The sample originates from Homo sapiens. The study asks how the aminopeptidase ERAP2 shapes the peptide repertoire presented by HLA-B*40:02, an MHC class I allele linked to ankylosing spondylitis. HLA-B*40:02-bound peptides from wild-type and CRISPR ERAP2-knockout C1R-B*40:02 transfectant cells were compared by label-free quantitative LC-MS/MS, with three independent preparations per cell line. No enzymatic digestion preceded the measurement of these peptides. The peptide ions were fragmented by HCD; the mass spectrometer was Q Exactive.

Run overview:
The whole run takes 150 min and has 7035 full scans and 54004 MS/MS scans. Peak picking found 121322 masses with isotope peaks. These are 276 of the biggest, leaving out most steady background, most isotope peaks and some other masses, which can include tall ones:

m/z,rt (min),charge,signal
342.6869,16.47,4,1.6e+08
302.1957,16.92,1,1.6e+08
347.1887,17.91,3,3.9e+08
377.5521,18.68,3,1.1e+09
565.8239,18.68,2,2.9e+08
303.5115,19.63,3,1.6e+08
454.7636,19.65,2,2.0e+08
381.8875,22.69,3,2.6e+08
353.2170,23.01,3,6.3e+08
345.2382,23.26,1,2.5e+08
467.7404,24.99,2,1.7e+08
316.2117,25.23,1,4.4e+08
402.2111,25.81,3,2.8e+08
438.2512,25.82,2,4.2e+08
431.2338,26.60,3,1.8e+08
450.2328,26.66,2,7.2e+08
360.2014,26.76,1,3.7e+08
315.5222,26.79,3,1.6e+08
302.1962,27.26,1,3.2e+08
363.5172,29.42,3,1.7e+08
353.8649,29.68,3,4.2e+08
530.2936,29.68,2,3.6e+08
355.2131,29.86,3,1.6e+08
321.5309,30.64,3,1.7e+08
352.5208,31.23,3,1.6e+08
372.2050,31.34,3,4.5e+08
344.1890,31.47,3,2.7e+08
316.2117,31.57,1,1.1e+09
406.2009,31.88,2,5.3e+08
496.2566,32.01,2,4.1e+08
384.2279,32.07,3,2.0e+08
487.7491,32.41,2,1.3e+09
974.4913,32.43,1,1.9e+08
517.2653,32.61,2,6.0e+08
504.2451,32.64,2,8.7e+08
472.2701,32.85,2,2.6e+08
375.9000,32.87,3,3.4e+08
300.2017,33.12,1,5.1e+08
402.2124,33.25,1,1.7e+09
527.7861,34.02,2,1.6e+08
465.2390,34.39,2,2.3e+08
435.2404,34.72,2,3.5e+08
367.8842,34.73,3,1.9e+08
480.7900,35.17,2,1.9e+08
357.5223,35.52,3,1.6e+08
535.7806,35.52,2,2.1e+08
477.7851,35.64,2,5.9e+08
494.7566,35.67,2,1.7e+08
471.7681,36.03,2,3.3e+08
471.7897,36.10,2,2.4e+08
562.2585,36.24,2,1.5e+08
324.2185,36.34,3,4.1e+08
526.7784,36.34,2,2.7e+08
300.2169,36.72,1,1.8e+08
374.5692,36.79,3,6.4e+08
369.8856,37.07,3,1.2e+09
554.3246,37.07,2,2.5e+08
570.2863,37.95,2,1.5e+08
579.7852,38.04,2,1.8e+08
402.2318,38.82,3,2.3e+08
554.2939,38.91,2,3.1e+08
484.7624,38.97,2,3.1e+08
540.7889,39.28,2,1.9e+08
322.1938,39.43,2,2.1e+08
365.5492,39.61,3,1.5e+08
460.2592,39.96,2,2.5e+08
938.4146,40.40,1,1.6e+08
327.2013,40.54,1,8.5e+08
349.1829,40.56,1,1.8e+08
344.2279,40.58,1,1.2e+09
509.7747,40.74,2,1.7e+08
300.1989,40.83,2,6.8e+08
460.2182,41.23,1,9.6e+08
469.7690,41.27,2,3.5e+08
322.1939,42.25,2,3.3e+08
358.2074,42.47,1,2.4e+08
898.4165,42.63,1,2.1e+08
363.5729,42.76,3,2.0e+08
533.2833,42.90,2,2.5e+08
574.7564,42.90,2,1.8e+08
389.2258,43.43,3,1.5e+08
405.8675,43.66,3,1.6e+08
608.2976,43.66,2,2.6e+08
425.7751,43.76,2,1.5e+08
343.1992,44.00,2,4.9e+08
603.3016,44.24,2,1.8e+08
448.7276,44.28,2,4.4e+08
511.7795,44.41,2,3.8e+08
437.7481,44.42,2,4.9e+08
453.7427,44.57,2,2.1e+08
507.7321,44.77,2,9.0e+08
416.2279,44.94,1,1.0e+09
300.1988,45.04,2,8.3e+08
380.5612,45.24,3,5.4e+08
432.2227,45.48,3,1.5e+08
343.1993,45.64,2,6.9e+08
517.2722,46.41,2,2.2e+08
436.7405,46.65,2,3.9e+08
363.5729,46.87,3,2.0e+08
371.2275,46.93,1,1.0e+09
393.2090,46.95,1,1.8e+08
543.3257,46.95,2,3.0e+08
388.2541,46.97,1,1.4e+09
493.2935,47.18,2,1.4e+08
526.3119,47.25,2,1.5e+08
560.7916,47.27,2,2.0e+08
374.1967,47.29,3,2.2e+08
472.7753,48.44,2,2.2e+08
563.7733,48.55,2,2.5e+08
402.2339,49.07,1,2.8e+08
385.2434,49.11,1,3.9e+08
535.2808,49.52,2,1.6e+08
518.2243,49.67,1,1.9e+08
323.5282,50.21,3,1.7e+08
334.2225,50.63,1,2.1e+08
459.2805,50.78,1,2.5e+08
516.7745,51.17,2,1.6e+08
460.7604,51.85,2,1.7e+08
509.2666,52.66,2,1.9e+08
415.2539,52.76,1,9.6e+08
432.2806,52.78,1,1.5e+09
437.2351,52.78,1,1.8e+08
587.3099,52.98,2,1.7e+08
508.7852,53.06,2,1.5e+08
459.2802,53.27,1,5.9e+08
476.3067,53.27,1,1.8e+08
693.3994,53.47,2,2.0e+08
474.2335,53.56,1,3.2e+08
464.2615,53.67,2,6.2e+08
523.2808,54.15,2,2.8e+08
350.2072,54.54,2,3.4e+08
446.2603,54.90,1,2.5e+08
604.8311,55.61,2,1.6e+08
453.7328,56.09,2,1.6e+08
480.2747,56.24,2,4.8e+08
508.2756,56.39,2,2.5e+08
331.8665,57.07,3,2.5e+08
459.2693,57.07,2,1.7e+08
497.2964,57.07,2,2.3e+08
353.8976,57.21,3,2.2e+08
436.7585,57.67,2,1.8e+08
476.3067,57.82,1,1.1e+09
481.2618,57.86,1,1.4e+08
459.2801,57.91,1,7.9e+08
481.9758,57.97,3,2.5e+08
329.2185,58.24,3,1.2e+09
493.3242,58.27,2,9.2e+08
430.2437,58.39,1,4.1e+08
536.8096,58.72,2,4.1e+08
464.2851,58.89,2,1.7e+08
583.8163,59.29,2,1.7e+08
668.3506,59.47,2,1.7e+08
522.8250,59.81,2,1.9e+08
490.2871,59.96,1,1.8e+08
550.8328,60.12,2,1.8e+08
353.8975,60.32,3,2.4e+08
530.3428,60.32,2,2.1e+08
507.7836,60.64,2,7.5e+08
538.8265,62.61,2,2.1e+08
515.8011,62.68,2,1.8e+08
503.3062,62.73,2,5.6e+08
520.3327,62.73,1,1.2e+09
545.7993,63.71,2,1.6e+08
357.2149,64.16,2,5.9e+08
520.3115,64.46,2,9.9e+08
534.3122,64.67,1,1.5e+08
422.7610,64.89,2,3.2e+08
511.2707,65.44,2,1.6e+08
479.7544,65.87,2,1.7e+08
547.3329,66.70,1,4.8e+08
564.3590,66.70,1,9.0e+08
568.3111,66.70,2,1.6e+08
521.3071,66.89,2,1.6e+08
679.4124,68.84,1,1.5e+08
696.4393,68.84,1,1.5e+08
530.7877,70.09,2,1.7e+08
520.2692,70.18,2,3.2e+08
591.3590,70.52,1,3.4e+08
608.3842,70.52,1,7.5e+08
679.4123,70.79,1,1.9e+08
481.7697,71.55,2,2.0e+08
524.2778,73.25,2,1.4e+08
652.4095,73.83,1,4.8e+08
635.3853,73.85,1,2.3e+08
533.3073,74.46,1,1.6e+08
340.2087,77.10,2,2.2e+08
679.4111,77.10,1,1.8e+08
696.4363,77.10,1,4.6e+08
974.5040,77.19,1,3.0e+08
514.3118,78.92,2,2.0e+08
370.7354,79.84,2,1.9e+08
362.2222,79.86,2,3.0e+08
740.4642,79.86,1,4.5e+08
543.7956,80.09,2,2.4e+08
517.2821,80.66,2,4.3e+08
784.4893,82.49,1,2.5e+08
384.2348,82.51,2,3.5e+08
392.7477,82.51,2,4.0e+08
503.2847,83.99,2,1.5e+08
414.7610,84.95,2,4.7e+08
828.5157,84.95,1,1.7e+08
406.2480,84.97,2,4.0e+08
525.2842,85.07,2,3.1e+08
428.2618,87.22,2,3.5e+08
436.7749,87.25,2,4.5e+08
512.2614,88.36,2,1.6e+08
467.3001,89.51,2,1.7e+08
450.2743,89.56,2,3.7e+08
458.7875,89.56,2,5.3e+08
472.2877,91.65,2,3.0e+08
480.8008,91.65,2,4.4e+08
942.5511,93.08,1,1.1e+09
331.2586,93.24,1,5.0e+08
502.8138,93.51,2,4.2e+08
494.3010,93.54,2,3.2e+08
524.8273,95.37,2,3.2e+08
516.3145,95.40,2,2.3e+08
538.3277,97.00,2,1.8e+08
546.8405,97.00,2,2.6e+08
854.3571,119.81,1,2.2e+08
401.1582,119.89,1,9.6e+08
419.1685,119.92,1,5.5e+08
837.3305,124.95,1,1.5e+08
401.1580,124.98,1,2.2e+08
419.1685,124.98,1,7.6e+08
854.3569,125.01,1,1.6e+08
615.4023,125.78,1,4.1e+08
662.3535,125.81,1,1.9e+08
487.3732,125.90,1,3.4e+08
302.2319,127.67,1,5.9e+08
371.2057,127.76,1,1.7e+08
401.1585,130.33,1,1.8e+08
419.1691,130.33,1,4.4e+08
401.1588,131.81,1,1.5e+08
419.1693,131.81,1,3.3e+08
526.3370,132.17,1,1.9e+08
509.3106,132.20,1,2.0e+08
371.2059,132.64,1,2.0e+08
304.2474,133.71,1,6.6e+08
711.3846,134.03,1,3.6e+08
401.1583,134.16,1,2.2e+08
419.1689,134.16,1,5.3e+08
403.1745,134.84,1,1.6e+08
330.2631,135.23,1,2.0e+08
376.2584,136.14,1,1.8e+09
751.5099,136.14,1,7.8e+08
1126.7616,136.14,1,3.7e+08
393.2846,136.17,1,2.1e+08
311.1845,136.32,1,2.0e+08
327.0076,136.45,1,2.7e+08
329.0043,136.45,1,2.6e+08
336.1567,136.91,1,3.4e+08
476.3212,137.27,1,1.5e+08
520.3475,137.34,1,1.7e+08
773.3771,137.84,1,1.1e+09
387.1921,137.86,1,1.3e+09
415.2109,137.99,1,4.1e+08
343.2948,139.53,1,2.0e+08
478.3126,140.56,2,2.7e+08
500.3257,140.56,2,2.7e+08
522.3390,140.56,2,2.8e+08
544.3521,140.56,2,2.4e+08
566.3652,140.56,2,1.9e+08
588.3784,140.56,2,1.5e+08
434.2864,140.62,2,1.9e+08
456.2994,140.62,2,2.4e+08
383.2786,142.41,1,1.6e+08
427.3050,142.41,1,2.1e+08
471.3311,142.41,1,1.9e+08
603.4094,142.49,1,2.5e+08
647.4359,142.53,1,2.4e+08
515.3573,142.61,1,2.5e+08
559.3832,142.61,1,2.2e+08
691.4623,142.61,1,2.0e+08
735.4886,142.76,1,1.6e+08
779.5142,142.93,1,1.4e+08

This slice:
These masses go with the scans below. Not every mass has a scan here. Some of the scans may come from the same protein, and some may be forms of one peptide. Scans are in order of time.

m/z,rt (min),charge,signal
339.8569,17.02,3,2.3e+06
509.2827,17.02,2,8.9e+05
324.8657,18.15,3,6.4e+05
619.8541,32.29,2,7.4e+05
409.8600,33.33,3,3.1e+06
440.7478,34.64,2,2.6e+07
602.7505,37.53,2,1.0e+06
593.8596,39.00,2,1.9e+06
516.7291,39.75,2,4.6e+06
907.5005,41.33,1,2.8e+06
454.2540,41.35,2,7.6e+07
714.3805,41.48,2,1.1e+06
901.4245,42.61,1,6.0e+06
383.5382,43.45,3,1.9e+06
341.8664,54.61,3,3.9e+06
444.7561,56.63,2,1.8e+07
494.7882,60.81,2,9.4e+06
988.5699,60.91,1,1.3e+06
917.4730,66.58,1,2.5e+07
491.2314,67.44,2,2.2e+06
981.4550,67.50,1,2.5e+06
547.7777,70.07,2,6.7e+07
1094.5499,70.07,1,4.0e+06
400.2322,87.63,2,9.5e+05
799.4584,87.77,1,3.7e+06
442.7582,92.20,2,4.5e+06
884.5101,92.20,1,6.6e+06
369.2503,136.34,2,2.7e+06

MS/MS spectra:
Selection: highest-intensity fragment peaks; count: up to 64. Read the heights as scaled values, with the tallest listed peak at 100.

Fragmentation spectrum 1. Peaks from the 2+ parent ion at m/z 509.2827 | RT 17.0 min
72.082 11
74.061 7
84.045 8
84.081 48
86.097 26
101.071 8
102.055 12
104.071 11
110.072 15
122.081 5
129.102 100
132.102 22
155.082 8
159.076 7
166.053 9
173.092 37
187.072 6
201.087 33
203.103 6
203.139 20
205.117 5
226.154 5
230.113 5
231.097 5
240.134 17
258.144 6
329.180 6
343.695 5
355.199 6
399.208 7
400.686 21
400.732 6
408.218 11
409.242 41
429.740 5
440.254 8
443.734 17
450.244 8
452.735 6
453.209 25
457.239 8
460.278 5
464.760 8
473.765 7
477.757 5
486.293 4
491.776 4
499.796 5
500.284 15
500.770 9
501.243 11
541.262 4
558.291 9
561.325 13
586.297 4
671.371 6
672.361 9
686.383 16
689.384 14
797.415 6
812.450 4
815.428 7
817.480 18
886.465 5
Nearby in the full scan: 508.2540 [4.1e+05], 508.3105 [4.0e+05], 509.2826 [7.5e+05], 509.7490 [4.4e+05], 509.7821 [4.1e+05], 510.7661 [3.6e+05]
Suggested sequence: AEKQTKEAL
Est. probability: 99%
Other contenders: none found
Peak annotations:
m/z 74.061: Imm-T
m/z 84.045: Imm-E-H2O
m/z 84.081: Imm-K-NH3
m/z 86.097: Imm-L/I
m/z 101.071: Imm-Q
m/z 102.055: Imm-E
m/z 132.102: y1
m/z 173.092: a2
m/z 201.087: b2
m/z 203.139: y2
m/z 230.113: int(QT)
m/z 240.134: int(EK-H2O)
m/z 258.144: int(EK)
m/z 329.180: b3
m/z 343.695: b6++
m/z 399.208: b7-H2O++
m/z 400.732: y7-NH3++
m/z 408.218: b7++
m/z 409.242: y7++
m/z 443.734: b8++
m/z 457.239: b4
m/z 460.278: y4
m/z 464.760: y8-H2O++
m/z 473.765: y8++
m/z 500.770: parent-NH3++
m/z 541.262: b5-NH3
m/z 558.291: b5
m/z 561.325: y5
m/z 671.371: y6-H2O
m/z 672.361: y6-NH3
m/z 686.383: b6
m/z 689.384: y6
m/z 797.415: b7-H2O
m/z 815.428: b7
m/z 817.480: y7
m/z 886.465: b8

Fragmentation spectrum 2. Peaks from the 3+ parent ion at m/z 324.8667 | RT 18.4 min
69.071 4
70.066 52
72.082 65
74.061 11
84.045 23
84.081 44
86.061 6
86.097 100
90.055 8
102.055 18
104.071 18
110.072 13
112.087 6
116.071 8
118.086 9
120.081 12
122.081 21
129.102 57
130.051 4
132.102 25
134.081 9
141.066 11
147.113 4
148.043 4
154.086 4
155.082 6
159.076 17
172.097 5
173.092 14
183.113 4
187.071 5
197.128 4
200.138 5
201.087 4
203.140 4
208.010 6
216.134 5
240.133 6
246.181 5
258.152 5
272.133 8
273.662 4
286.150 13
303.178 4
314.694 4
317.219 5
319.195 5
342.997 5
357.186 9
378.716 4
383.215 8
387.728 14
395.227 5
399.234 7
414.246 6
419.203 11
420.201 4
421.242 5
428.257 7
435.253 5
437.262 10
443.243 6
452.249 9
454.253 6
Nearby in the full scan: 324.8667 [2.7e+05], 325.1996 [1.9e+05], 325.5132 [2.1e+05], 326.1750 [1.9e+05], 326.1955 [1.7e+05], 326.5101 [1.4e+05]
Suggested sequence: REKELAKV
Est. probability: 95%
Other contenders: none found
Peak annotations:
m/z 72.082: Imm-V
m/z 84.045: Imm-E-H2O
m/z 84.081: Imm-K-NH3
m/z 86.097: Imm-L/I
m/z 102.055: Imm-E
m/z 112.087: Imm-R-NH3
m/z 118.086: y1
m/z 246.181: y2
m/z 286.150: b2
m/z 317.219: y3
m/z 319.195: parent-NH3+++
m/z 414.246: b3
m/z 428.257: b7++

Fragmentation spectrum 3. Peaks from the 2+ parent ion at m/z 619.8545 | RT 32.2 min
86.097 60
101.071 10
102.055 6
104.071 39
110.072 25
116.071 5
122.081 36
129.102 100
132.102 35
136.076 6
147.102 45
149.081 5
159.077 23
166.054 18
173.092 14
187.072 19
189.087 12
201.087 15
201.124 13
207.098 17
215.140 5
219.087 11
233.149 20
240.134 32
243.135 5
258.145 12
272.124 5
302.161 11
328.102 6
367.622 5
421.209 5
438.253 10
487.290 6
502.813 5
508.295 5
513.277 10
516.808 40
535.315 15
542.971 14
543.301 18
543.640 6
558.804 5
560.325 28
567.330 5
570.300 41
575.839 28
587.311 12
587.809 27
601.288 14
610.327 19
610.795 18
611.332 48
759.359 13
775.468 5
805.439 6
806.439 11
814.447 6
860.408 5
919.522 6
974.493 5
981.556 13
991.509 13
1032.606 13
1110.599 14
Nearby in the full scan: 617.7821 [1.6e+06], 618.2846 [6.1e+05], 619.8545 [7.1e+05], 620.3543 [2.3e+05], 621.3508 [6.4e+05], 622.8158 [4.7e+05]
Suggested sequence: KEYKEKLLST
Est. probability: 99%
Other contenders: none found
Peak annotations:
m/z 86.097: Imm-L/I
m/z 102.055: y1-H2O
m/z 136.076: Imm-Y
m/z 189.087: y2-H2O
m/z 207.098: y2
m/z 240.134: b2-H2O
m/z 258.145: b2
m/z 421.209: b3
m/z 508.295: b8-NH3++
m/z 516.808: b8++
m/z 560.325: b9++
m/z 611.332: parent-NH3++
m/z 806.439: b6
m/z 919.522: b7
m/z 981.556: y8
m/z 1032.606: b8
m/z 1110.599: y9

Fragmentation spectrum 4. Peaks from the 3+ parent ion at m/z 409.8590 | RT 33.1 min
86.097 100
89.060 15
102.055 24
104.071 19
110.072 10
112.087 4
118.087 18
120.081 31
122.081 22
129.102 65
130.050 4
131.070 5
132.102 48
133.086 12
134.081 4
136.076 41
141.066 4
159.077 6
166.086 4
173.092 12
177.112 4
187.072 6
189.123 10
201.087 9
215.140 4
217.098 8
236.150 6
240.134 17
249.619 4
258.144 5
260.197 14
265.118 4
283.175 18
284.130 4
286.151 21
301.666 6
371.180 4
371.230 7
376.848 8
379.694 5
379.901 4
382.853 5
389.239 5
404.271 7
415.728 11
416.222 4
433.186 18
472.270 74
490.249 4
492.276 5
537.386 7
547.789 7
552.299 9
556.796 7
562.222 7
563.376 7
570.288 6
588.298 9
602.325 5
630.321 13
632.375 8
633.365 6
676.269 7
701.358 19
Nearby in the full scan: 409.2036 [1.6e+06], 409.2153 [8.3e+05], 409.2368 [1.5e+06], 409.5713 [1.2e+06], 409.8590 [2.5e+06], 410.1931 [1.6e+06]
Suggested sequence: REM(ox)ENYEKI
Est. probability: 99%
Other contenders: none found
Peak annotations:
m/z 86.097: Imm-L/I
m/z 102.055: Imm-E
m/z 112.087: Imm-R-NH3
m/z 132.102: y1
m/z 136.076: Imm-Y
m/z 217.098: b3++
m/z 260.197: y2
m/z 286.151: b2
m/z 371.230: y3-H2O
m/z 389.239: y3
m/z 433.186: b3
m/z 552.299: y4
m/z 562.222: b4
m/z 676.269: b5

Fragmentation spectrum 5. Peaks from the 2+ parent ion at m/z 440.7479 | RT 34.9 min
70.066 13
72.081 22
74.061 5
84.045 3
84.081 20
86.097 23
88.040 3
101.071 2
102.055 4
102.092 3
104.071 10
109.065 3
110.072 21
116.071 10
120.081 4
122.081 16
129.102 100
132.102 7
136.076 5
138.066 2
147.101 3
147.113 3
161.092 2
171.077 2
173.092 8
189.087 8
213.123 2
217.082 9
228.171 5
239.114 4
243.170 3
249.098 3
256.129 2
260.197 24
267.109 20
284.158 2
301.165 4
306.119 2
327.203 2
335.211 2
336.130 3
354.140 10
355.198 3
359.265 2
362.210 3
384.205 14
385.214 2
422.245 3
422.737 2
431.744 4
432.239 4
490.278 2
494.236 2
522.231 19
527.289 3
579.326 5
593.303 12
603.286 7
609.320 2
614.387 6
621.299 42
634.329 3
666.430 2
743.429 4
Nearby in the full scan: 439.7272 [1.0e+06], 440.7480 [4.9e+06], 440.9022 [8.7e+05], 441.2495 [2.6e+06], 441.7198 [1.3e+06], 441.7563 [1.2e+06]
Suggested sequence: HESPAVKL
Est. probability: 99%
Other contenders: none found
Peak annotations:
m/z 70.066: Imm-P
m/z 72.081: Imm-V
m/z 84.045: Imm-E-H2O
m/z 84.081: Imm-K-NH3
m/z 86.097: Imm-L/I
m/z 102.055: Imm-E
m/z 110.072: Imm-H
m/z 132.102: y1
m/z 189.087: int(ES-CO)
m/z 217.082: int(ES)
m/z 228.171: int(VK)
m/z 239.114: a2
m/z 243.170: y2-NH3
m/z 249.098: b2-H2O
m/z 256.129: int(SPA)
m/z 260.197: y2
m/z 267.109: b2
m/z 336.130: b3-H2O
m/z 354.140: b3
m/z 355.198: int(SPAV)
m/z 359.265: y3
m/z 431.744: parent-H2O++
m/z 432.239: parent-NH3++
m/z 494.236: a5
m/z 522.231: b5
m/z 593.303: a6
m/z 603.286: b6-H2O
m/z 614.387: y6
m/z 621.299: b6
m/z 743.429: y7

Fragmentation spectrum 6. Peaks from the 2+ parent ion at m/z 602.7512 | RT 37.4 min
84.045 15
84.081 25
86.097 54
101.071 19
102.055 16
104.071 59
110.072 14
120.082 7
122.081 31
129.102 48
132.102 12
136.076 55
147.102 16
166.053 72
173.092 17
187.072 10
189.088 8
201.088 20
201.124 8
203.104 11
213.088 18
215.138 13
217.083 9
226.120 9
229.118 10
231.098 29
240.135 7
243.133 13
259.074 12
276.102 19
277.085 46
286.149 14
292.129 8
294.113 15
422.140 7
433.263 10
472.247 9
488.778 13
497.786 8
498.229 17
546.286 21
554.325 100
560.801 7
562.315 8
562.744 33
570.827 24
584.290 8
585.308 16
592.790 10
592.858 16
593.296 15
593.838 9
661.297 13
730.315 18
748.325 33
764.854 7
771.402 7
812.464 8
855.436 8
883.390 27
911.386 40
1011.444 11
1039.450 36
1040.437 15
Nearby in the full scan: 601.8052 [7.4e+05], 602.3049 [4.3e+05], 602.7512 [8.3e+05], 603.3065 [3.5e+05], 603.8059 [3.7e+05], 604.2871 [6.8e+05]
Suggested sequence: REPDYSYQM(ox)
Est. probability: 99%
Other contenders: none found
Peak annotations:
m/z 84.045: Imm-E-H2O
m/z 101.071: Imm-Q
m/z 102.055: Imm-E
m/z 136.076: Imm-Y
m/z 166.053: y1
m/z 276.102: y2-H2O
m/z 277.085: y2-NH3
m/z 286.149: b2
m/z 294.113: y2
m/z 498.229: b4
m/z 661.297: b5
m/z 730.315: b6-H2O
m/z 748.325: b6
m/z 883.390: a7
m/z 911.386: b7
m/z 1039.450: b8

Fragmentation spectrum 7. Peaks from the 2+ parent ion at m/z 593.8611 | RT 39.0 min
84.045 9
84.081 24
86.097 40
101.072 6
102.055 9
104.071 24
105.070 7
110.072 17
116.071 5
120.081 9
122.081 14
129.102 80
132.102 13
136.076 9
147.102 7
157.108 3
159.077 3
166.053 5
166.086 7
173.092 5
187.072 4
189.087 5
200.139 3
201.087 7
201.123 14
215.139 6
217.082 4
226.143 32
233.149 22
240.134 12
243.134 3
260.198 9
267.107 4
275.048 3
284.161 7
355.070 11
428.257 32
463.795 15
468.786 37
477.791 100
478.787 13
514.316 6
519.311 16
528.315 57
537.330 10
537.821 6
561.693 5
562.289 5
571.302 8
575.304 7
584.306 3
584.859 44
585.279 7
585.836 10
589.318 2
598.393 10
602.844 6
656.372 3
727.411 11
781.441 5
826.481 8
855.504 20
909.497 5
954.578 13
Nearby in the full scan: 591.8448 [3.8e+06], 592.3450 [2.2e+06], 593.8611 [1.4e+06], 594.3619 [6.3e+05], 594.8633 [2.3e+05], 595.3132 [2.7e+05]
Suggested sequence: REKELAKVTI
Est. probability: 99%
Other contenders: none found
Peak annotations:
m/z 84.045: Imm-E-H2O
m/z 84.081: Imm-K-NH3
m/z 86.097: Imm-L/I
m/z 102.055: Imm-E
m/z 132.102: y1
m/z 200.139: int(AK)
m/z 201.123: int(VT)
m/z 215.139: y2-H2O
m/z 233.149: y2
m/z 243.134: int(EL)
m/z 428.257: b7++
m/z 468.786: b8-H2O++
m/z 477.791: b8++
m/z 519.311: b9-H2O++
m/z 528.315: b9++
m/z 584.859: parent-H2O++
m/z 656.372: b5
m/z 727.411: b6
m/z 855.504: b7
m/z 954.578: b8

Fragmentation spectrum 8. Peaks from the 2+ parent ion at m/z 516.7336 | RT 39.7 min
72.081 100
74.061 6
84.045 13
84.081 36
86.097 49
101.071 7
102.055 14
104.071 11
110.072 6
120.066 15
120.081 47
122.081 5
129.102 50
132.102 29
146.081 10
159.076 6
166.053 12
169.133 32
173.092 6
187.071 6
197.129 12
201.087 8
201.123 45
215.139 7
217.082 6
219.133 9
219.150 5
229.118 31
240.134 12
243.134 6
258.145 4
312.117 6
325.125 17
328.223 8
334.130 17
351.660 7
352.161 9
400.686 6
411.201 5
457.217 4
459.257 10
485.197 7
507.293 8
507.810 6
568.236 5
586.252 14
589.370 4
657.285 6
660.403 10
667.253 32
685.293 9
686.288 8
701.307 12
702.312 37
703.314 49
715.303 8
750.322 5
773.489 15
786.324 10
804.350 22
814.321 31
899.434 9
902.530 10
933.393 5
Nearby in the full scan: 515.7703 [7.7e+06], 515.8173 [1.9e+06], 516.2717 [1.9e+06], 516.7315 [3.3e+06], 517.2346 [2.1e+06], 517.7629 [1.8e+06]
Suggested sequence: VEFATHEEA
Est. probability: 99%
Other contenders: none found
Peak annotations:
m/z 72.081: Imm-V
m/z 74.061: Imm-T
m/z 84.045: Imm-E-H2O
m/z 102.055: Imm-E
m/z 110.072: Imm-H
m/z 120.081: Imm-F
m/z 201.087: y2-H2O
m/z 201.123: a2
m/z 229.118: b2
m/z 457.217: int(FATH)
m/z 485.197: y4
m/z 568.236: y5-H2O
m/z 586.252: y5
m/z 657.285: y6
m/z 804.350: y7
m/z 933.393: y8

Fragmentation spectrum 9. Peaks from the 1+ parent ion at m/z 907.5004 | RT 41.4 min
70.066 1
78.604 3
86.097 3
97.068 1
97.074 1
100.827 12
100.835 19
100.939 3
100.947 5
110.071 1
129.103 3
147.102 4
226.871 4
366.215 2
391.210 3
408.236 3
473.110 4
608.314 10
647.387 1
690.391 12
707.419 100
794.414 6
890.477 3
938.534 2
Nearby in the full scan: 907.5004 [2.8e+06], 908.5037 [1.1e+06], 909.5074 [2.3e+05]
Suggested sequence: AEPGPRPAL
Est. probability: 90%
Other contenders: none found
Peak annotations:
m/z 70.066: Imm-P
m/z 86.097: Imm-L/I
m/z 408.236: int(PGPR)
m/z 608.314: b6
m/z 690.391: y7-NH3
m/z 707.419: y7
m/z 890.477: parent-NH3

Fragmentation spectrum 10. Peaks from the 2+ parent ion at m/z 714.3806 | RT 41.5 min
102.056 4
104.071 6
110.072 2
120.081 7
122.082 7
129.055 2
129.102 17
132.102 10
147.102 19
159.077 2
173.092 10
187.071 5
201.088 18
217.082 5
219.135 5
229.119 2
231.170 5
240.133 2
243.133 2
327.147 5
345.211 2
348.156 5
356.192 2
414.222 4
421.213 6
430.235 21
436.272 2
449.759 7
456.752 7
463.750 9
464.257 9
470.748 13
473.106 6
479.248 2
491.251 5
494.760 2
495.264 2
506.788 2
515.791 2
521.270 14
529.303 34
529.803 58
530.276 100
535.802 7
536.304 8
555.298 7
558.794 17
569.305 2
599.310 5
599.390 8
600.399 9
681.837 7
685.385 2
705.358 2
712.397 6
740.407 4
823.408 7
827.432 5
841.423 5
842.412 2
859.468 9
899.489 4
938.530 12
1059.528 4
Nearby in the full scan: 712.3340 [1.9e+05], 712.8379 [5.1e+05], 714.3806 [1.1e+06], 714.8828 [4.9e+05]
Suggested sequence: none found

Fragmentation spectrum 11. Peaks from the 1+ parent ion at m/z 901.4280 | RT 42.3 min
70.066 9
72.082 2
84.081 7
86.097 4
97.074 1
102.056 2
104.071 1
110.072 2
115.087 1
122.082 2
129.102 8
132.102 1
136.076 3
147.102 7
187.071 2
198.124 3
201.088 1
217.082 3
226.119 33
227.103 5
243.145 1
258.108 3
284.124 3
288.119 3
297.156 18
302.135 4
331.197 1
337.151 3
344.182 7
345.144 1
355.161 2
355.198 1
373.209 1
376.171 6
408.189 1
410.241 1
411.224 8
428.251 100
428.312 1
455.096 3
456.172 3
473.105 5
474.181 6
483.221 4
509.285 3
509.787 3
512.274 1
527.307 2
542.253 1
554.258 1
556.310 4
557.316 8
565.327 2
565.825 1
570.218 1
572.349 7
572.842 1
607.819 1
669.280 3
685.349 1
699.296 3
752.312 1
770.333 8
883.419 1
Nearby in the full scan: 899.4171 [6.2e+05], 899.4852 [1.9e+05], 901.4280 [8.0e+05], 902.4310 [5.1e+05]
Suggested sequence: SEEQQPAL
Est. probability: 55%
Other contenders: SEEQPQAL 40%
These differ by one swap of neighbours.
Peak annotations under the best match:
m/z 70.066: Imm-P
m/z 86.097: Imm-L/I
m/z 102.056: Imm-E
m/z 132.102: y1
m/z 198.124: int(QP-CO)
m/z 217.082: b2
m/z 226.119: int(QP)
m/z 258.108: int(EQ)
m/z 297.156: int(QPA)
m/z 410.241: y4-H2O
m/z 411.224: y4-NH3
m/z 428.251: y4
m/z 456.172: b4-H2O
m/z 474.181: b4
m/z 483.221: int(EQQP)
m/z 556.310: y5
m/z 685.349: y6
m/z 699.296: b6
m/z 770.333: b7
m/z 883.419: parent-H2O

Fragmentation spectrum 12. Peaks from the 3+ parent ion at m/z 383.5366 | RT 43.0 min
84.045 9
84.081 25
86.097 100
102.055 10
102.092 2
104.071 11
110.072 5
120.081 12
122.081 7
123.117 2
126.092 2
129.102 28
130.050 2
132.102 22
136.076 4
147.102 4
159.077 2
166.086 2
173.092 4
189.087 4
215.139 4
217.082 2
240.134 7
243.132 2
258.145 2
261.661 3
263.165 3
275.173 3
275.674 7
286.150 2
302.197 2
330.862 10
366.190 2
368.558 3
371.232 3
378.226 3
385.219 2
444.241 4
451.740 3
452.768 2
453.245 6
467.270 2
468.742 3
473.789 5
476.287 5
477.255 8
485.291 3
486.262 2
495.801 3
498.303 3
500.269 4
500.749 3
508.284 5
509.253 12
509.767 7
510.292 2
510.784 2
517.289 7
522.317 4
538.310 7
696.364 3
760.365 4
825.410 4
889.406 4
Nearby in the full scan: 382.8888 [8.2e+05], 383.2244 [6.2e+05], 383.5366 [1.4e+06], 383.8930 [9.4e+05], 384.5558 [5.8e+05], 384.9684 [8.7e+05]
Suggested sequence: KELEVRM(ox)DL
Est. probability: 99%
Other contenders: none found
Peak annotations:
m/z 84.045: Imm-E-H2O
m/z 84.081: Imm-K-NH3
m/z 86.097: Imm-L/I
m/z 102.055: Imm-E
m/z 132.102: y1
m/z 240.134: b2-H2O
m/z 258.145: b2
m/z 371.232: b3
m/z 378.226: b6++
m/z 385.219: int(EVR)
m/z 451.740: b7++
m/z 498.303: int(LEVR)
m/z 500.269: b4
m/z 500.749: b8-NH3++
m/z 509.253: b8++
m/z 760.365: y6-H2O

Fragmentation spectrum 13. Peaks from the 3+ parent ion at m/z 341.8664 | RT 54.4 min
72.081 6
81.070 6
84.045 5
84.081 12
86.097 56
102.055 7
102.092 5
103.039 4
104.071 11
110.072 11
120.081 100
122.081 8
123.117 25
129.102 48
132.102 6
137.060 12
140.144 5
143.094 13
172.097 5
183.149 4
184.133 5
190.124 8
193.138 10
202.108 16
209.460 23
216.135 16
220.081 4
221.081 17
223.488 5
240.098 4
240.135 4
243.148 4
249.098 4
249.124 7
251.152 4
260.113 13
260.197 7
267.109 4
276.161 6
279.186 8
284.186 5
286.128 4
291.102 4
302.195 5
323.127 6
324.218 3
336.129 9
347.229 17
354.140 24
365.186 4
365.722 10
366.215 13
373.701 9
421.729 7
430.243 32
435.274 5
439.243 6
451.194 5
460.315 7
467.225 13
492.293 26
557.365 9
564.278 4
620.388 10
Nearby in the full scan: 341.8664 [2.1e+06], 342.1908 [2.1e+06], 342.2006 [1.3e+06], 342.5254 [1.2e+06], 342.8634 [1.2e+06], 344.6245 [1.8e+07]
Suggested sequence: SEHLPLSKL
Est. probability: 99%
Other contenders: none found
Peak annotations:
m/z 84.045: Imm-E-H2O
m/z 84.081: Imm-K-NH3
m/z 86.097: Imm-L/I
m/z 102.055: Imm-E
m/z 110.072: Imm-H
m/z 132.102: y1
m/z 260.197: y2
m/z 279.186: y5++
m/z 336.129: b3-H2O
m/z 347.229: y3
m/z 354.140: b3
m/z 460.315: y4
m/z 467.225: b4
m/z 557.365: y5
m/z 564.278: b5

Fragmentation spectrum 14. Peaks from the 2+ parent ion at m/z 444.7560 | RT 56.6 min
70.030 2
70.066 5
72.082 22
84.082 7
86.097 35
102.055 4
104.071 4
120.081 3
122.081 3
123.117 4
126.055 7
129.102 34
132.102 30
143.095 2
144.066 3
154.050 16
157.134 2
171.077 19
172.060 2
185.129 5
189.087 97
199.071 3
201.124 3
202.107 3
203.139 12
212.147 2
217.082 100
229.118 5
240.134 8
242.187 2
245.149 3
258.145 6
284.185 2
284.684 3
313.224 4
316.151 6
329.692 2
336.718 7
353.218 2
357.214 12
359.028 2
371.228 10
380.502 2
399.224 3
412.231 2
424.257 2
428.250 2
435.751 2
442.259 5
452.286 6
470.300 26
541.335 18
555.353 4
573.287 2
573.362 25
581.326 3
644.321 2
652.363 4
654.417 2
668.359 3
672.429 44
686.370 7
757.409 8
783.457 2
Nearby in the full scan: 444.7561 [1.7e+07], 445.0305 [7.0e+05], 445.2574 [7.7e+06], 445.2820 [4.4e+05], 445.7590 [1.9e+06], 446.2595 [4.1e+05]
Suggested sequence: SEVEKIAL
Est. probability: 99%
Other contenders: none found
Peak annotations:
m/z 72.082: Imm-V
m/z 84.082: Imm-K-NH3
m/z 86.097: Imm-L/I
m/z 102.055: Imm-E
m/z 132.102: y1
m/z 185.129: y2-H2O
m/z 189.087: a2
m/z 199.071: b2-H2O
m/z 201.124: int(EV-CO)
m/z 203.139: y2
m/z 217.082: b2
m/z 229.118: int(EV)
m/z 240.134: int(EK-H2O)
m/z 242.187: int(KI)
m/z 258.145: int(EK)
m/z 313.224: int(KIA)
m/z 316.151: b3
m/z 336.718: y6++
m/z 353.218: int(EKI-H2O)
m/z 357.214: int(VEK)
m/z 371.228: int(EKI)
m/z 435.751: parent-H2O++
m/z 470.300: int(VEKI)
m/z 555.353: y5-H2O
m/z 573.287: b5
m/z 573.362: y5
m/z 654.417: y6-H2O
m/z 668.359: b6-H2O
m/z 672.429: y6
m/z 686.370: b6
m/z 757.409: b7
m/z 783.457: y7-H2O

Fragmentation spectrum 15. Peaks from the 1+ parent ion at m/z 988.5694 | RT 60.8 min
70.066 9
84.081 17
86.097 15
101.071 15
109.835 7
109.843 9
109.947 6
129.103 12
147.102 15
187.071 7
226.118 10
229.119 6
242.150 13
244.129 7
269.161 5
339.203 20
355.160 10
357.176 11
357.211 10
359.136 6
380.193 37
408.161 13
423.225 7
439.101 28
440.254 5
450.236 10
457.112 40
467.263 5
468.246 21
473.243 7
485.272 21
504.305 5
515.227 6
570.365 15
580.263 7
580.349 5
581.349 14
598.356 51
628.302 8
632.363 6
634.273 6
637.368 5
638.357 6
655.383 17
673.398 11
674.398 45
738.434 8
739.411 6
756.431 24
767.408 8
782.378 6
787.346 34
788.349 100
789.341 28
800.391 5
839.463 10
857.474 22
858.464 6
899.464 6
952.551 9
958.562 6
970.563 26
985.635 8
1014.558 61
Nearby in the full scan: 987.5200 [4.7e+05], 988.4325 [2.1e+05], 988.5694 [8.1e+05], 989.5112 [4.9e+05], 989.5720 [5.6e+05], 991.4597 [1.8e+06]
Suggested sequence: KDLQIGTTL
Est. probability: 99%
Other contenders: none found
Peak annotations:
m/z 84.081: Imm-K-NH3
m/z 86.097: Imm-L/I
m/z 101.071: Imm-Q
m/z 244.129: b2
m/z 357.176: int(DLQ)
m/z 357.211: b3
m/z 467.263: b4-H2O
m/z 468.246: b4-NH3
m/z 485.272: b4
m/z 504.305: y5
m/z 570.365: a5
m/z 580.349: b5-H2O
m/z 598.356: b5
m/z 632.363: y6
m/z 637.368: b6-H2O
m/z 638.357: b6-NH3
m/z 655.383: b6
m/z 756.431: b7
m/z 839.463: b8-H2O
m/z 857.474: b8
m/z 970.563: parent-H2O

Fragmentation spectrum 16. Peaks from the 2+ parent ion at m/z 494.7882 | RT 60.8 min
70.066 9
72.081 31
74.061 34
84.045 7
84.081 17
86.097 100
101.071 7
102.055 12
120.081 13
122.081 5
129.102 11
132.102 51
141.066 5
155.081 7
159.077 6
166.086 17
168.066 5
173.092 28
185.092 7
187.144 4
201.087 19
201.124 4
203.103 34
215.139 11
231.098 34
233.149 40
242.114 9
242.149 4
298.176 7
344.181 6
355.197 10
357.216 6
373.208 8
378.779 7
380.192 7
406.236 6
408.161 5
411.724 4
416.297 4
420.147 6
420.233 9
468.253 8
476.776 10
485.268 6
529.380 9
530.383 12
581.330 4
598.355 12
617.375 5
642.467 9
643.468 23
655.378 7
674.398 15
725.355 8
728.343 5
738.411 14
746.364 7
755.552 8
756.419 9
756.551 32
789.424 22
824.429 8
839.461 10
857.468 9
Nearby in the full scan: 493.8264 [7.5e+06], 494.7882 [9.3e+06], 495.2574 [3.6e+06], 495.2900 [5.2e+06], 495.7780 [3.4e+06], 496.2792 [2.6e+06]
The same neutral mass as scan 15, in a different charge state and at about the same time. The peaks in common include that scan's b3, b4, b5, b6, b7 and b8.
Suggested sequence: KDLQIGTTL
Est. probability: 99%
Other contenders: none found
Peak annotations:
m/z 74.061: Imm-T
m/z 84.045: Imm-Q-NH3
m/z 84.081: Imm-K-NH3
m/z 86.097: Imm-L/I
m/z 101.071: Imm-Q
m/z 132.102: y1
m/z 215.139: y2-H2O
m/z 233.149: y2
m/z 357.216: b3
m/z 373.208: y4-H2O
m/z 420.233: b8-H2O++
m/z 468.253: b4-NH3
m/z 485.268: b4
m/z 581.330: b5-NH3
m/z 598.355: b5
m/z 655.378: b6
m/z 738.411: b7-H2O
m/z 756.419: b7
m/z 839.461: b8-H2O
m/z 857.468: b8
Probably mixed in: TELLIRKL [z=2] - b2 231.098, b3 344.181, y3 416.297, y4 529.380, y5 642.467, y6 755.552

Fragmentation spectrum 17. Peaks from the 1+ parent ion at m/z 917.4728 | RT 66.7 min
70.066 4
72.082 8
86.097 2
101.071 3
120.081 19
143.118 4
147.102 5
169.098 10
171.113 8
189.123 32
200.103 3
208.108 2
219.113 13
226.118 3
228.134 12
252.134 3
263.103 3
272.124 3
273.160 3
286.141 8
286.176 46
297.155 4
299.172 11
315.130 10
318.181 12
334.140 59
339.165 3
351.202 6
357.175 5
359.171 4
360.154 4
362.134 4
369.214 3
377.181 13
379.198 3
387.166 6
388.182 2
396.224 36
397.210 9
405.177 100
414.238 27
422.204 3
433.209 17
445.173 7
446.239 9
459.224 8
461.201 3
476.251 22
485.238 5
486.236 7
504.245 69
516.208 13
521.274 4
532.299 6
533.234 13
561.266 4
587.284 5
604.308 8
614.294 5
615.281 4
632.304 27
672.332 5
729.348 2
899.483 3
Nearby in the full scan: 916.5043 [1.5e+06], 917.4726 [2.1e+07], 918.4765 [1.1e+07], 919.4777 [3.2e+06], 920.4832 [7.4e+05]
Suggested sequence: ADFAVQPAV
Est. probability: 98%
Other contenders: none found
Peak annotations:
m/z 70.066: Imm-P
m/z 72.082: Imm-V
m/z 101.071: Imm-Q
m/z 120.081: Imm-F
m/z 169.098: int(PA)
m/z 171.113: y2-H2O
m/z 189.123: y2
m/z 219.113: int(FA)
m/z 226.118: int(QP)
m/z 228.134: int(VQ)
m/z 263.103: int(DF)
m/z 286.176: y3
m/z 297.155: int(QPA)
m/z 299.172: int(AVQ)
m/z 318.181: int(FAV)
m/z 334.140: b3
m/z 377.181: a4
m/z 387.166: b4-H2O
m/z 396.224: y4-H2O
m/z 397.210: y4-NH3
m/z 405.177: b4
m/z 414.238: y4
m/z 433.209: int(DFAV)
m/z 446.239: int(FAVQ)
m/z 476.251: a5
m/z 486.236: b5-H2O
m/z 504.245: b5
m/z 604.308: a6
m/z 614.294: b6-H2O
m/z 615.281: b6-NH3
m/z 632.304: b6

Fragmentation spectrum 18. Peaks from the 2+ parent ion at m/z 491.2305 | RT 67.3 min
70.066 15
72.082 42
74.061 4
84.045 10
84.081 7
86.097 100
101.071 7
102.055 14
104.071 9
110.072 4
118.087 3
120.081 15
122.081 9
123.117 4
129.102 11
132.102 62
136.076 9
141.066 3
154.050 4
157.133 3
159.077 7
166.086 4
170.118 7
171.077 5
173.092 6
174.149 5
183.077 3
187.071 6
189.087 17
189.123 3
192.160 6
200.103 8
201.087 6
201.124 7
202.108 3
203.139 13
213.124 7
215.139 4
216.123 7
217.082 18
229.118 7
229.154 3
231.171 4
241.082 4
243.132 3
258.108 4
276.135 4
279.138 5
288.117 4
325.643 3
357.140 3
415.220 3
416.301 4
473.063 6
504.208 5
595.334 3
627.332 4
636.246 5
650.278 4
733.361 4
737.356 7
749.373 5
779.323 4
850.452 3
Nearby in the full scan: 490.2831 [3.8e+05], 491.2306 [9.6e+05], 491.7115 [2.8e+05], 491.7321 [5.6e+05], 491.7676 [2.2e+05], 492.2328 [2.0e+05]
Suggested sequence: SEASFQEAL
Est. probability: 98%
Other contenders: none found
Peak annotations:
m/z 84.045: Imm-E-H2O
m/z 86.097: Imm-L/I
m/z 101.071: Imm-Q
m/z 102.055: Imm-E
m/z 120.081: Imm-F
m/z 132.102: y1
m/z 141.066: int(AS-H2O)
m/z 159.077: int(AS)
m/z 173.092: int(EA-CO)
m/z 183.077: int(EA-H2O)
m/z 189.087: a2
m/z 201.087: int(EA)
m/z 203.139: y2
m/z 217.082: b2
m/z 258.108: int(QE)
m/z 276.135: int(FQ)
m/z 288.117: b3
m/z 357.140: b4-H2O
m/z 504.208: b5-H2O
m/z 650.278: b6
m/z 779.323: b7

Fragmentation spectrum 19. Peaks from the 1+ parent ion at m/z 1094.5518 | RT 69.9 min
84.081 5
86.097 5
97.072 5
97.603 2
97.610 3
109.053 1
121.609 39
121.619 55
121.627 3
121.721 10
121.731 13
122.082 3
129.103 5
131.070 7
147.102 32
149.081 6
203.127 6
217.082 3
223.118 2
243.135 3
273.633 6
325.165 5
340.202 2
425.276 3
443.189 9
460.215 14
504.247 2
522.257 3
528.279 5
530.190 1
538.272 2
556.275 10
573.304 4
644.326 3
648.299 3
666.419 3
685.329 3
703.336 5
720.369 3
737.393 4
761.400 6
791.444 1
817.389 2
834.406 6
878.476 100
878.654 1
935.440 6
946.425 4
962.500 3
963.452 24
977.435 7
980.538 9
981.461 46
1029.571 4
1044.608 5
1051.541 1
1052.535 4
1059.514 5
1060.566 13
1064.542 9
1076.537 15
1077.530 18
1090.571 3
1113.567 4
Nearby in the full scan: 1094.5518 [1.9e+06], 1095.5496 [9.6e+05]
Suggested sequence: SESRIFNEL
Est. probability: 99%
Other contenders: none found
Peak annotations:
m/z 86.097: Imm-L/I
m/z 217.082: b2
m/z 243.135: y2-H2O
m/z 443.189: b4-NH3
m/z 460.215: b4
m/z 504.247: y4-H2O
m/z 522.257: y4
m/z 556.275: b5-NH3
m/z 573.304: b5
m/z 703.336: b6-NH3
m/z 720.369: b6
m/z 791.444: y6
m/z 817.389: b7-NH3
m/z 834.406: b7
m/z 878.476: y7
m/z 946.425: b8-NH3
m/z 963.452: b8
m/z 1076.537: parent-H2O
m/z 1077.530: parent-NH3

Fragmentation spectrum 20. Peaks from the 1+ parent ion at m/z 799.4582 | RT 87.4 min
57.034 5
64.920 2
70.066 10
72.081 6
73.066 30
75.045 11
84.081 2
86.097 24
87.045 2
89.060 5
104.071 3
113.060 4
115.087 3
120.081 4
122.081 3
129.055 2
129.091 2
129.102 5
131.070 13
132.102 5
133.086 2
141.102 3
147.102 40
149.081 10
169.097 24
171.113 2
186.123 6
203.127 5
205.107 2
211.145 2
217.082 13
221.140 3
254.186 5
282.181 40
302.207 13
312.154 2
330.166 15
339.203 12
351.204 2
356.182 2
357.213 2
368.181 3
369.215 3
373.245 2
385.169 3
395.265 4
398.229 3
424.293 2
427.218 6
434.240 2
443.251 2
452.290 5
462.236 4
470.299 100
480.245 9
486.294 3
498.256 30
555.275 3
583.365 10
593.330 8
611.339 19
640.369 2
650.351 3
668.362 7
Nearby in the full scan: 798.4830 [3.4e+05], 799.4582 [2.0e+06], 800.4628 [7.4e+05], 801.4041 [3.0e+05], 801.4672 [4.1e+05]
Suggested sequence: SELPALGI
Est. probability: 99%
Other contenders: none found
Peak annotations:
m/z 70.066: Imm-P
m/z 86.097: Imm-L/I
m/z 132.102: y1
m/z 141.102: int(PA-CO)
m/z 169.097: int(PA)
m/z 171.113: y2-H2O
m/z 211.145: int(LP)
m/z 217.082: b2
m/z 282.181: int(LPA)
m/z 302.207: y3
m/z 330.166: b3
m/z 339.203: int(PALG)
m/z 373.245: y4
m/z 395.265: int(LPAL)
m/z 427.218: b4
m/z 470.299: y5
m/z 480.245: b5-H2O
m/z 498.256: b5
m/z 593.330: b6-H2O
m/z 611.339: b6
m/z 640.369: a7
m/z 650.351: b7-H2O
m/z 668.362: b7

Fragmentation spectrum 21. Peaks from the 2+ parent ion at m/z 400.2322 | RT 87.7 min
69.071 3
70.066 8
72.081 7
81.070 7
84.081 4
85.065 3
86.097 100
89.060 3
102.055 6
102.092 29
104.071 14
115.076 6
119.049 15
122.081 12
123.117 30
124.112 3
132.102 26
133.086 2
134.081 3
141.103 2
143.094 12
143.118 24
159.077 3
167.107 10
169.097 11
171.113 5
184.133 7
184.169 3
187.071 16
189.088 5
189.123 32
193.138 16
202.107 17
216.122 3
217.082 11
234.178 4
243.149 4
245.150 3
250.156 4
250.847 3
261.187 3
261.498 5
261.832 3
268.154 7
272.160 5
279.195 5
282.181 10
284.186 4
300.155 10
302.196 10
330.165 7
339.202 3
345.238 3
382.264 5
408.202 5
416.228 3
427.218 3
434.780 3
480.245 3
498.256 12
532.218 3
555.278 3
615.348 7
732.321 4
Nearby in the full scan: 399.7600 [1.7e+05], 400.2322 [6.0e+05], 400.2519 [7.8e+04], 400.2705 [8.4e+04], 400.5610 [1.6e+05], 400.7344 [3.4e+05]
The same neutral mass as scan 20, at another charge and at about the same time. Recurring here: scan 20's b2, b3, b4, b5 and y1.
Suggested sequence: SELPALGI
Est. probability: 98%
Other contenders: none found
Peak annotations:
m/z 70.066: Imm-P
m/z 86.097: Imm-L/I
m/z 102.055: Imm-E
m/z 132.102: y1
m/z 171.113: y2-H2O
m/z 189.088: a2
m/z 189.123: y2
m/z 217.082: b2
m/z 282.181: int(LPA)
m/z 330.165: b3
m/z 339.202: int(PALG)
m/z 427.218: b4
m/z 480.245: b5-H2O
m/z 498.256: b5

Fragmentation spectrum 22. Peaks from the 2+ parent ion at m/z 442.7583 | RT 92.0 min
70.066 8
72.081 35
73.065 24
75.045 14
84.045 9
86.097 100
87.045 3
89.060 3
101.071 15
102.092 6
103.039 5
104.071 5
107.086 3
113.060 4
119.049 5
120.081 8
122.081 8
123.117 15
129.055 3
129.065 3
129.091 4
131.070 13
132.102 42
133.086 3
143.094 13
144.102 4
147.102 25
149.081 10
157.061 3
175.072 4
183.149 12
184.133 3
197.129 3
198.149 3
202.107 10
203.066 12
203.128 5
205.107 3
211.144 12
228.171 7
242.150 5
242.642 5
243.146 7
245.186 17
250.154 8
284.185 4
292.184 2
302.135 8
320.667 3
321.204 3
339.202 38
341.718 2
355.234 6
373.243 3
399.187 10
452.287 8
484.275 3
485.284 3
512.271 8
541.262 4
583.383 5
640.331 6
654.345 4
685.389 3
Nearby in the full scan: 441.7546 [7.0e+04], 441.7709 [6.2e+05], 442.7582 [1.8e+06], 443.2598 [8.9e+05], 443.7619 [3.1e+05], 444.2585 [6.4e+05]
Suggested sequence: SDVPIQLL
Est. probability: 99%
Other contenders: none found
Peak annotations:
m/z 70.066: Imm-P
m/z 72.081: Imm-V
m/z 84.045: Imm-Q-NH3
m/z 86.097: Imm-L/I
m/z 101.071: Imm-Q
m/z 132.102: y1
m/z 175.072: a2
m/z 183.149: int(PI-CO)
m/z 197.129: int(VP)
m/z 203.066: b2
m/z 211.144: int(PI)
m/z 242.150: int(IQ)
m/z 245.186: y2
m/z 302.135: b3
m/z 339.202: int(PIQ)
m/z 355.234: y3-H2O
m/z 373.243: y3
m/z 399.187: b4
m/z 452.287: int(PIQL)
m/z 484.275: a5
m/z 512.271: b5
m/z 583.383: y5
m/z 640.331: b6

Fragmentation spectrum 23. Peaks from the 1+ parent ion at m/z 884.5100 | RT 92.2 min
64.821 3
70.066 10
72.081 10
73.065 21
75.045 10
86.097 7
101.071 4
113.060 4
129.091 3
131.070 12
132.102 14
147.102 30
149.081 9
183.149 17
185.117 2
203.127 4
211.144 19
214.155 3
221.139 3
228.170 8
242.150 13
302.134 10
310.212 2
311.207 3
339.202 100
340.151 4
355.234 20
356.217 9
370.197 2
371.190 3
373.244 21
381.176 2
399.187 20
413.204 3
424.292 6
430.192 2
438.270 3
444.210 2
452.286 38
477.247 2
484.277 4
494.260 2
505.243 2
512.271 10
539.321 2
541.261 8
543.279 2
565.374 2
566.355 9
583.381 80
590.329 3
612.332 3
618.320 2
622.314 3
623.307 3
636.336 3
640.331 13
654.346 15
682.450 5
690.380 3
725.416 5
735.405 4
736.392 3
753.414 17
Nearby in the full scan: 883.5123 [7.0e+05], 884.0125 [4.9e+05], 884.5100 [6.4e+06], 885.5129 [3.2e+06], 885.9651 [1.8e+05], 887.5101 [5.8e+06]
The same neutral mass as scan 22, in a different charge state and at about the same time. The peaks in common include that scan's b3, b4, b5, b6, y1, y3 and y5.
Suggested sequence: SDVPIQLL
Est. probability: 99%
Other contenders: none found
Peak annotations:
m/z 70.066: Imm-P
m/z 72.081: Imm-V
m/z 86.097: Imm-L/I
m/z 101.071: Imm-Q
m/z 132.102: y1
m/z 302.134: b3
m/z 310.212: int(VPI)
m/z 339.202: int(PIQ)
m/z 355.234: y3-H2O
m/z 371.190: a4
m/z 373.244: y3
m/z 381.176: b4-H2O
m/z 399.187: b4
m/z 438.270: int(VPIQ)
m/z 452.286: int(PIQL)
m/z 484.277: a5
m/z 494.260: b5-H2O
m/z 512.271: b5
m/z 566.355: y5-NH3
m/z 583.381: y5
m/z 612.332: a6
m/z 622.314: b6-H2O
m/z 623.307: b6-NH3
m/z 640.331: b6
m/z 682.450: y6
m/z 725.416: a7
m/z 735.405: b7-H2O
m/z 736.392: b7-NH3
m/z 753.414: b7

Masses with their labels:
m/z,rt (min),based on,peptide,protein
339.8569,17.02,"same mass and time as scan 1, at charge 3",AEKQTKEAL,ABCF1
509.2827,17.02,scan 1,AEKQTKEAL,ABCF1
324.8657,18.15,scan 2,REKELAKV,HYPK
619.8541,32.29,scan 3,KEYKEKLLST,CENPK
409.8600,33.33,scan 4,REM(ox)ENYEKI,THOC7
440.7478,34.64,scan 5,HESPAVKL,CDC7
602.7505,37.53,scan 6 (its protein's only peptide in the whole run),REPDYSYQM(ox),ZPBP2 (rests on one peptide)
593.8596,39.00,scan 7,REKELAKVTI,HYPK
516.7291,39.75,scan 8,VEFATHEEA,HNRNPF
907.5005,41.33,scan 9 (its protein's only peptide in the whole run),AEPGPRPAL,TBC1D10A (rests on one peptide)
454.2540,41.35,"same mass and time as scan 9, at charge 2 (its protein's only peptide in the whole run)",AEPGPRPAL,TBC1D10A (rests on one peptide)
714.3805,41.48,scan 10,unknown,-
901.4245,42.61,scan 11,SEEQQPAL (uncertain),"ABCF1, if the peptide is right"
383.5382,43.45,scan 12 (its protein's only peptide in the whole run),KELEVRM(ox)DL,TTC17 (rests on one peptide)
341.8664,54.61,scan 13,SEHLPLSKL,DIS3
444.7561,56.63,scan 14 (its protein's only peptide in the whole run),SEVEKIAL,OGFR (rests on one peptide)
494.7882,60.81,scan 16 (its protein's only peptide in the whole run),KDLQIGTTL,USP8 (rests on one peptide)
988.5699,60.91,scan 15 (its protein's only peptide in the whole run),KDLQIGTTL,USP8 (rests on one peptide)
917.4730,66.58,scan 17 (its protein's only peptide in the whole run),ADFAVQPAV,CCDC32 (rests on one peptide)
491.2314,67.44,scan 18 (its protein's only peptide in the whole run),SEASFQEAL,GCLM (rests on one peptide)
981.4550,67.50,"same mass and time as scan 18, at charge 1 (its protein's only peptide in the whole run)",SEASFQEAL,GCLM (rests on one peptide)
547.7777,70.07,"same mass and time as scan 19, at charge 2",SESRIFNEL,CENPK
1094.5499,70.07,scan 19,SESRIFNEL,CENPK
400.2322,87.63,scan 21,SELPALGI,LAS1L
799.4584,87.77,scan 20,SELPALGI,LAS1L
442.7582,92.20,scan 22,SDVPIQLL,ARHGEF18
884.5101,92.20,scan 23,SDVPIQLL,ARHGEF18
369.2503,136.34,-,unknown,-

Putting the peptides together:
- Scans 2 and 7: 2 peptides of Huntingtin-interacting protein K (HYPK, Q9NX55). These scans cover residues 73-82 of its 121 residues.
- Scans 3 and 19: 2 peptides of Centromere protein K (CENPK, Q9BS16). These scans cover residues 154-162 and 170-179 of its 269 residues.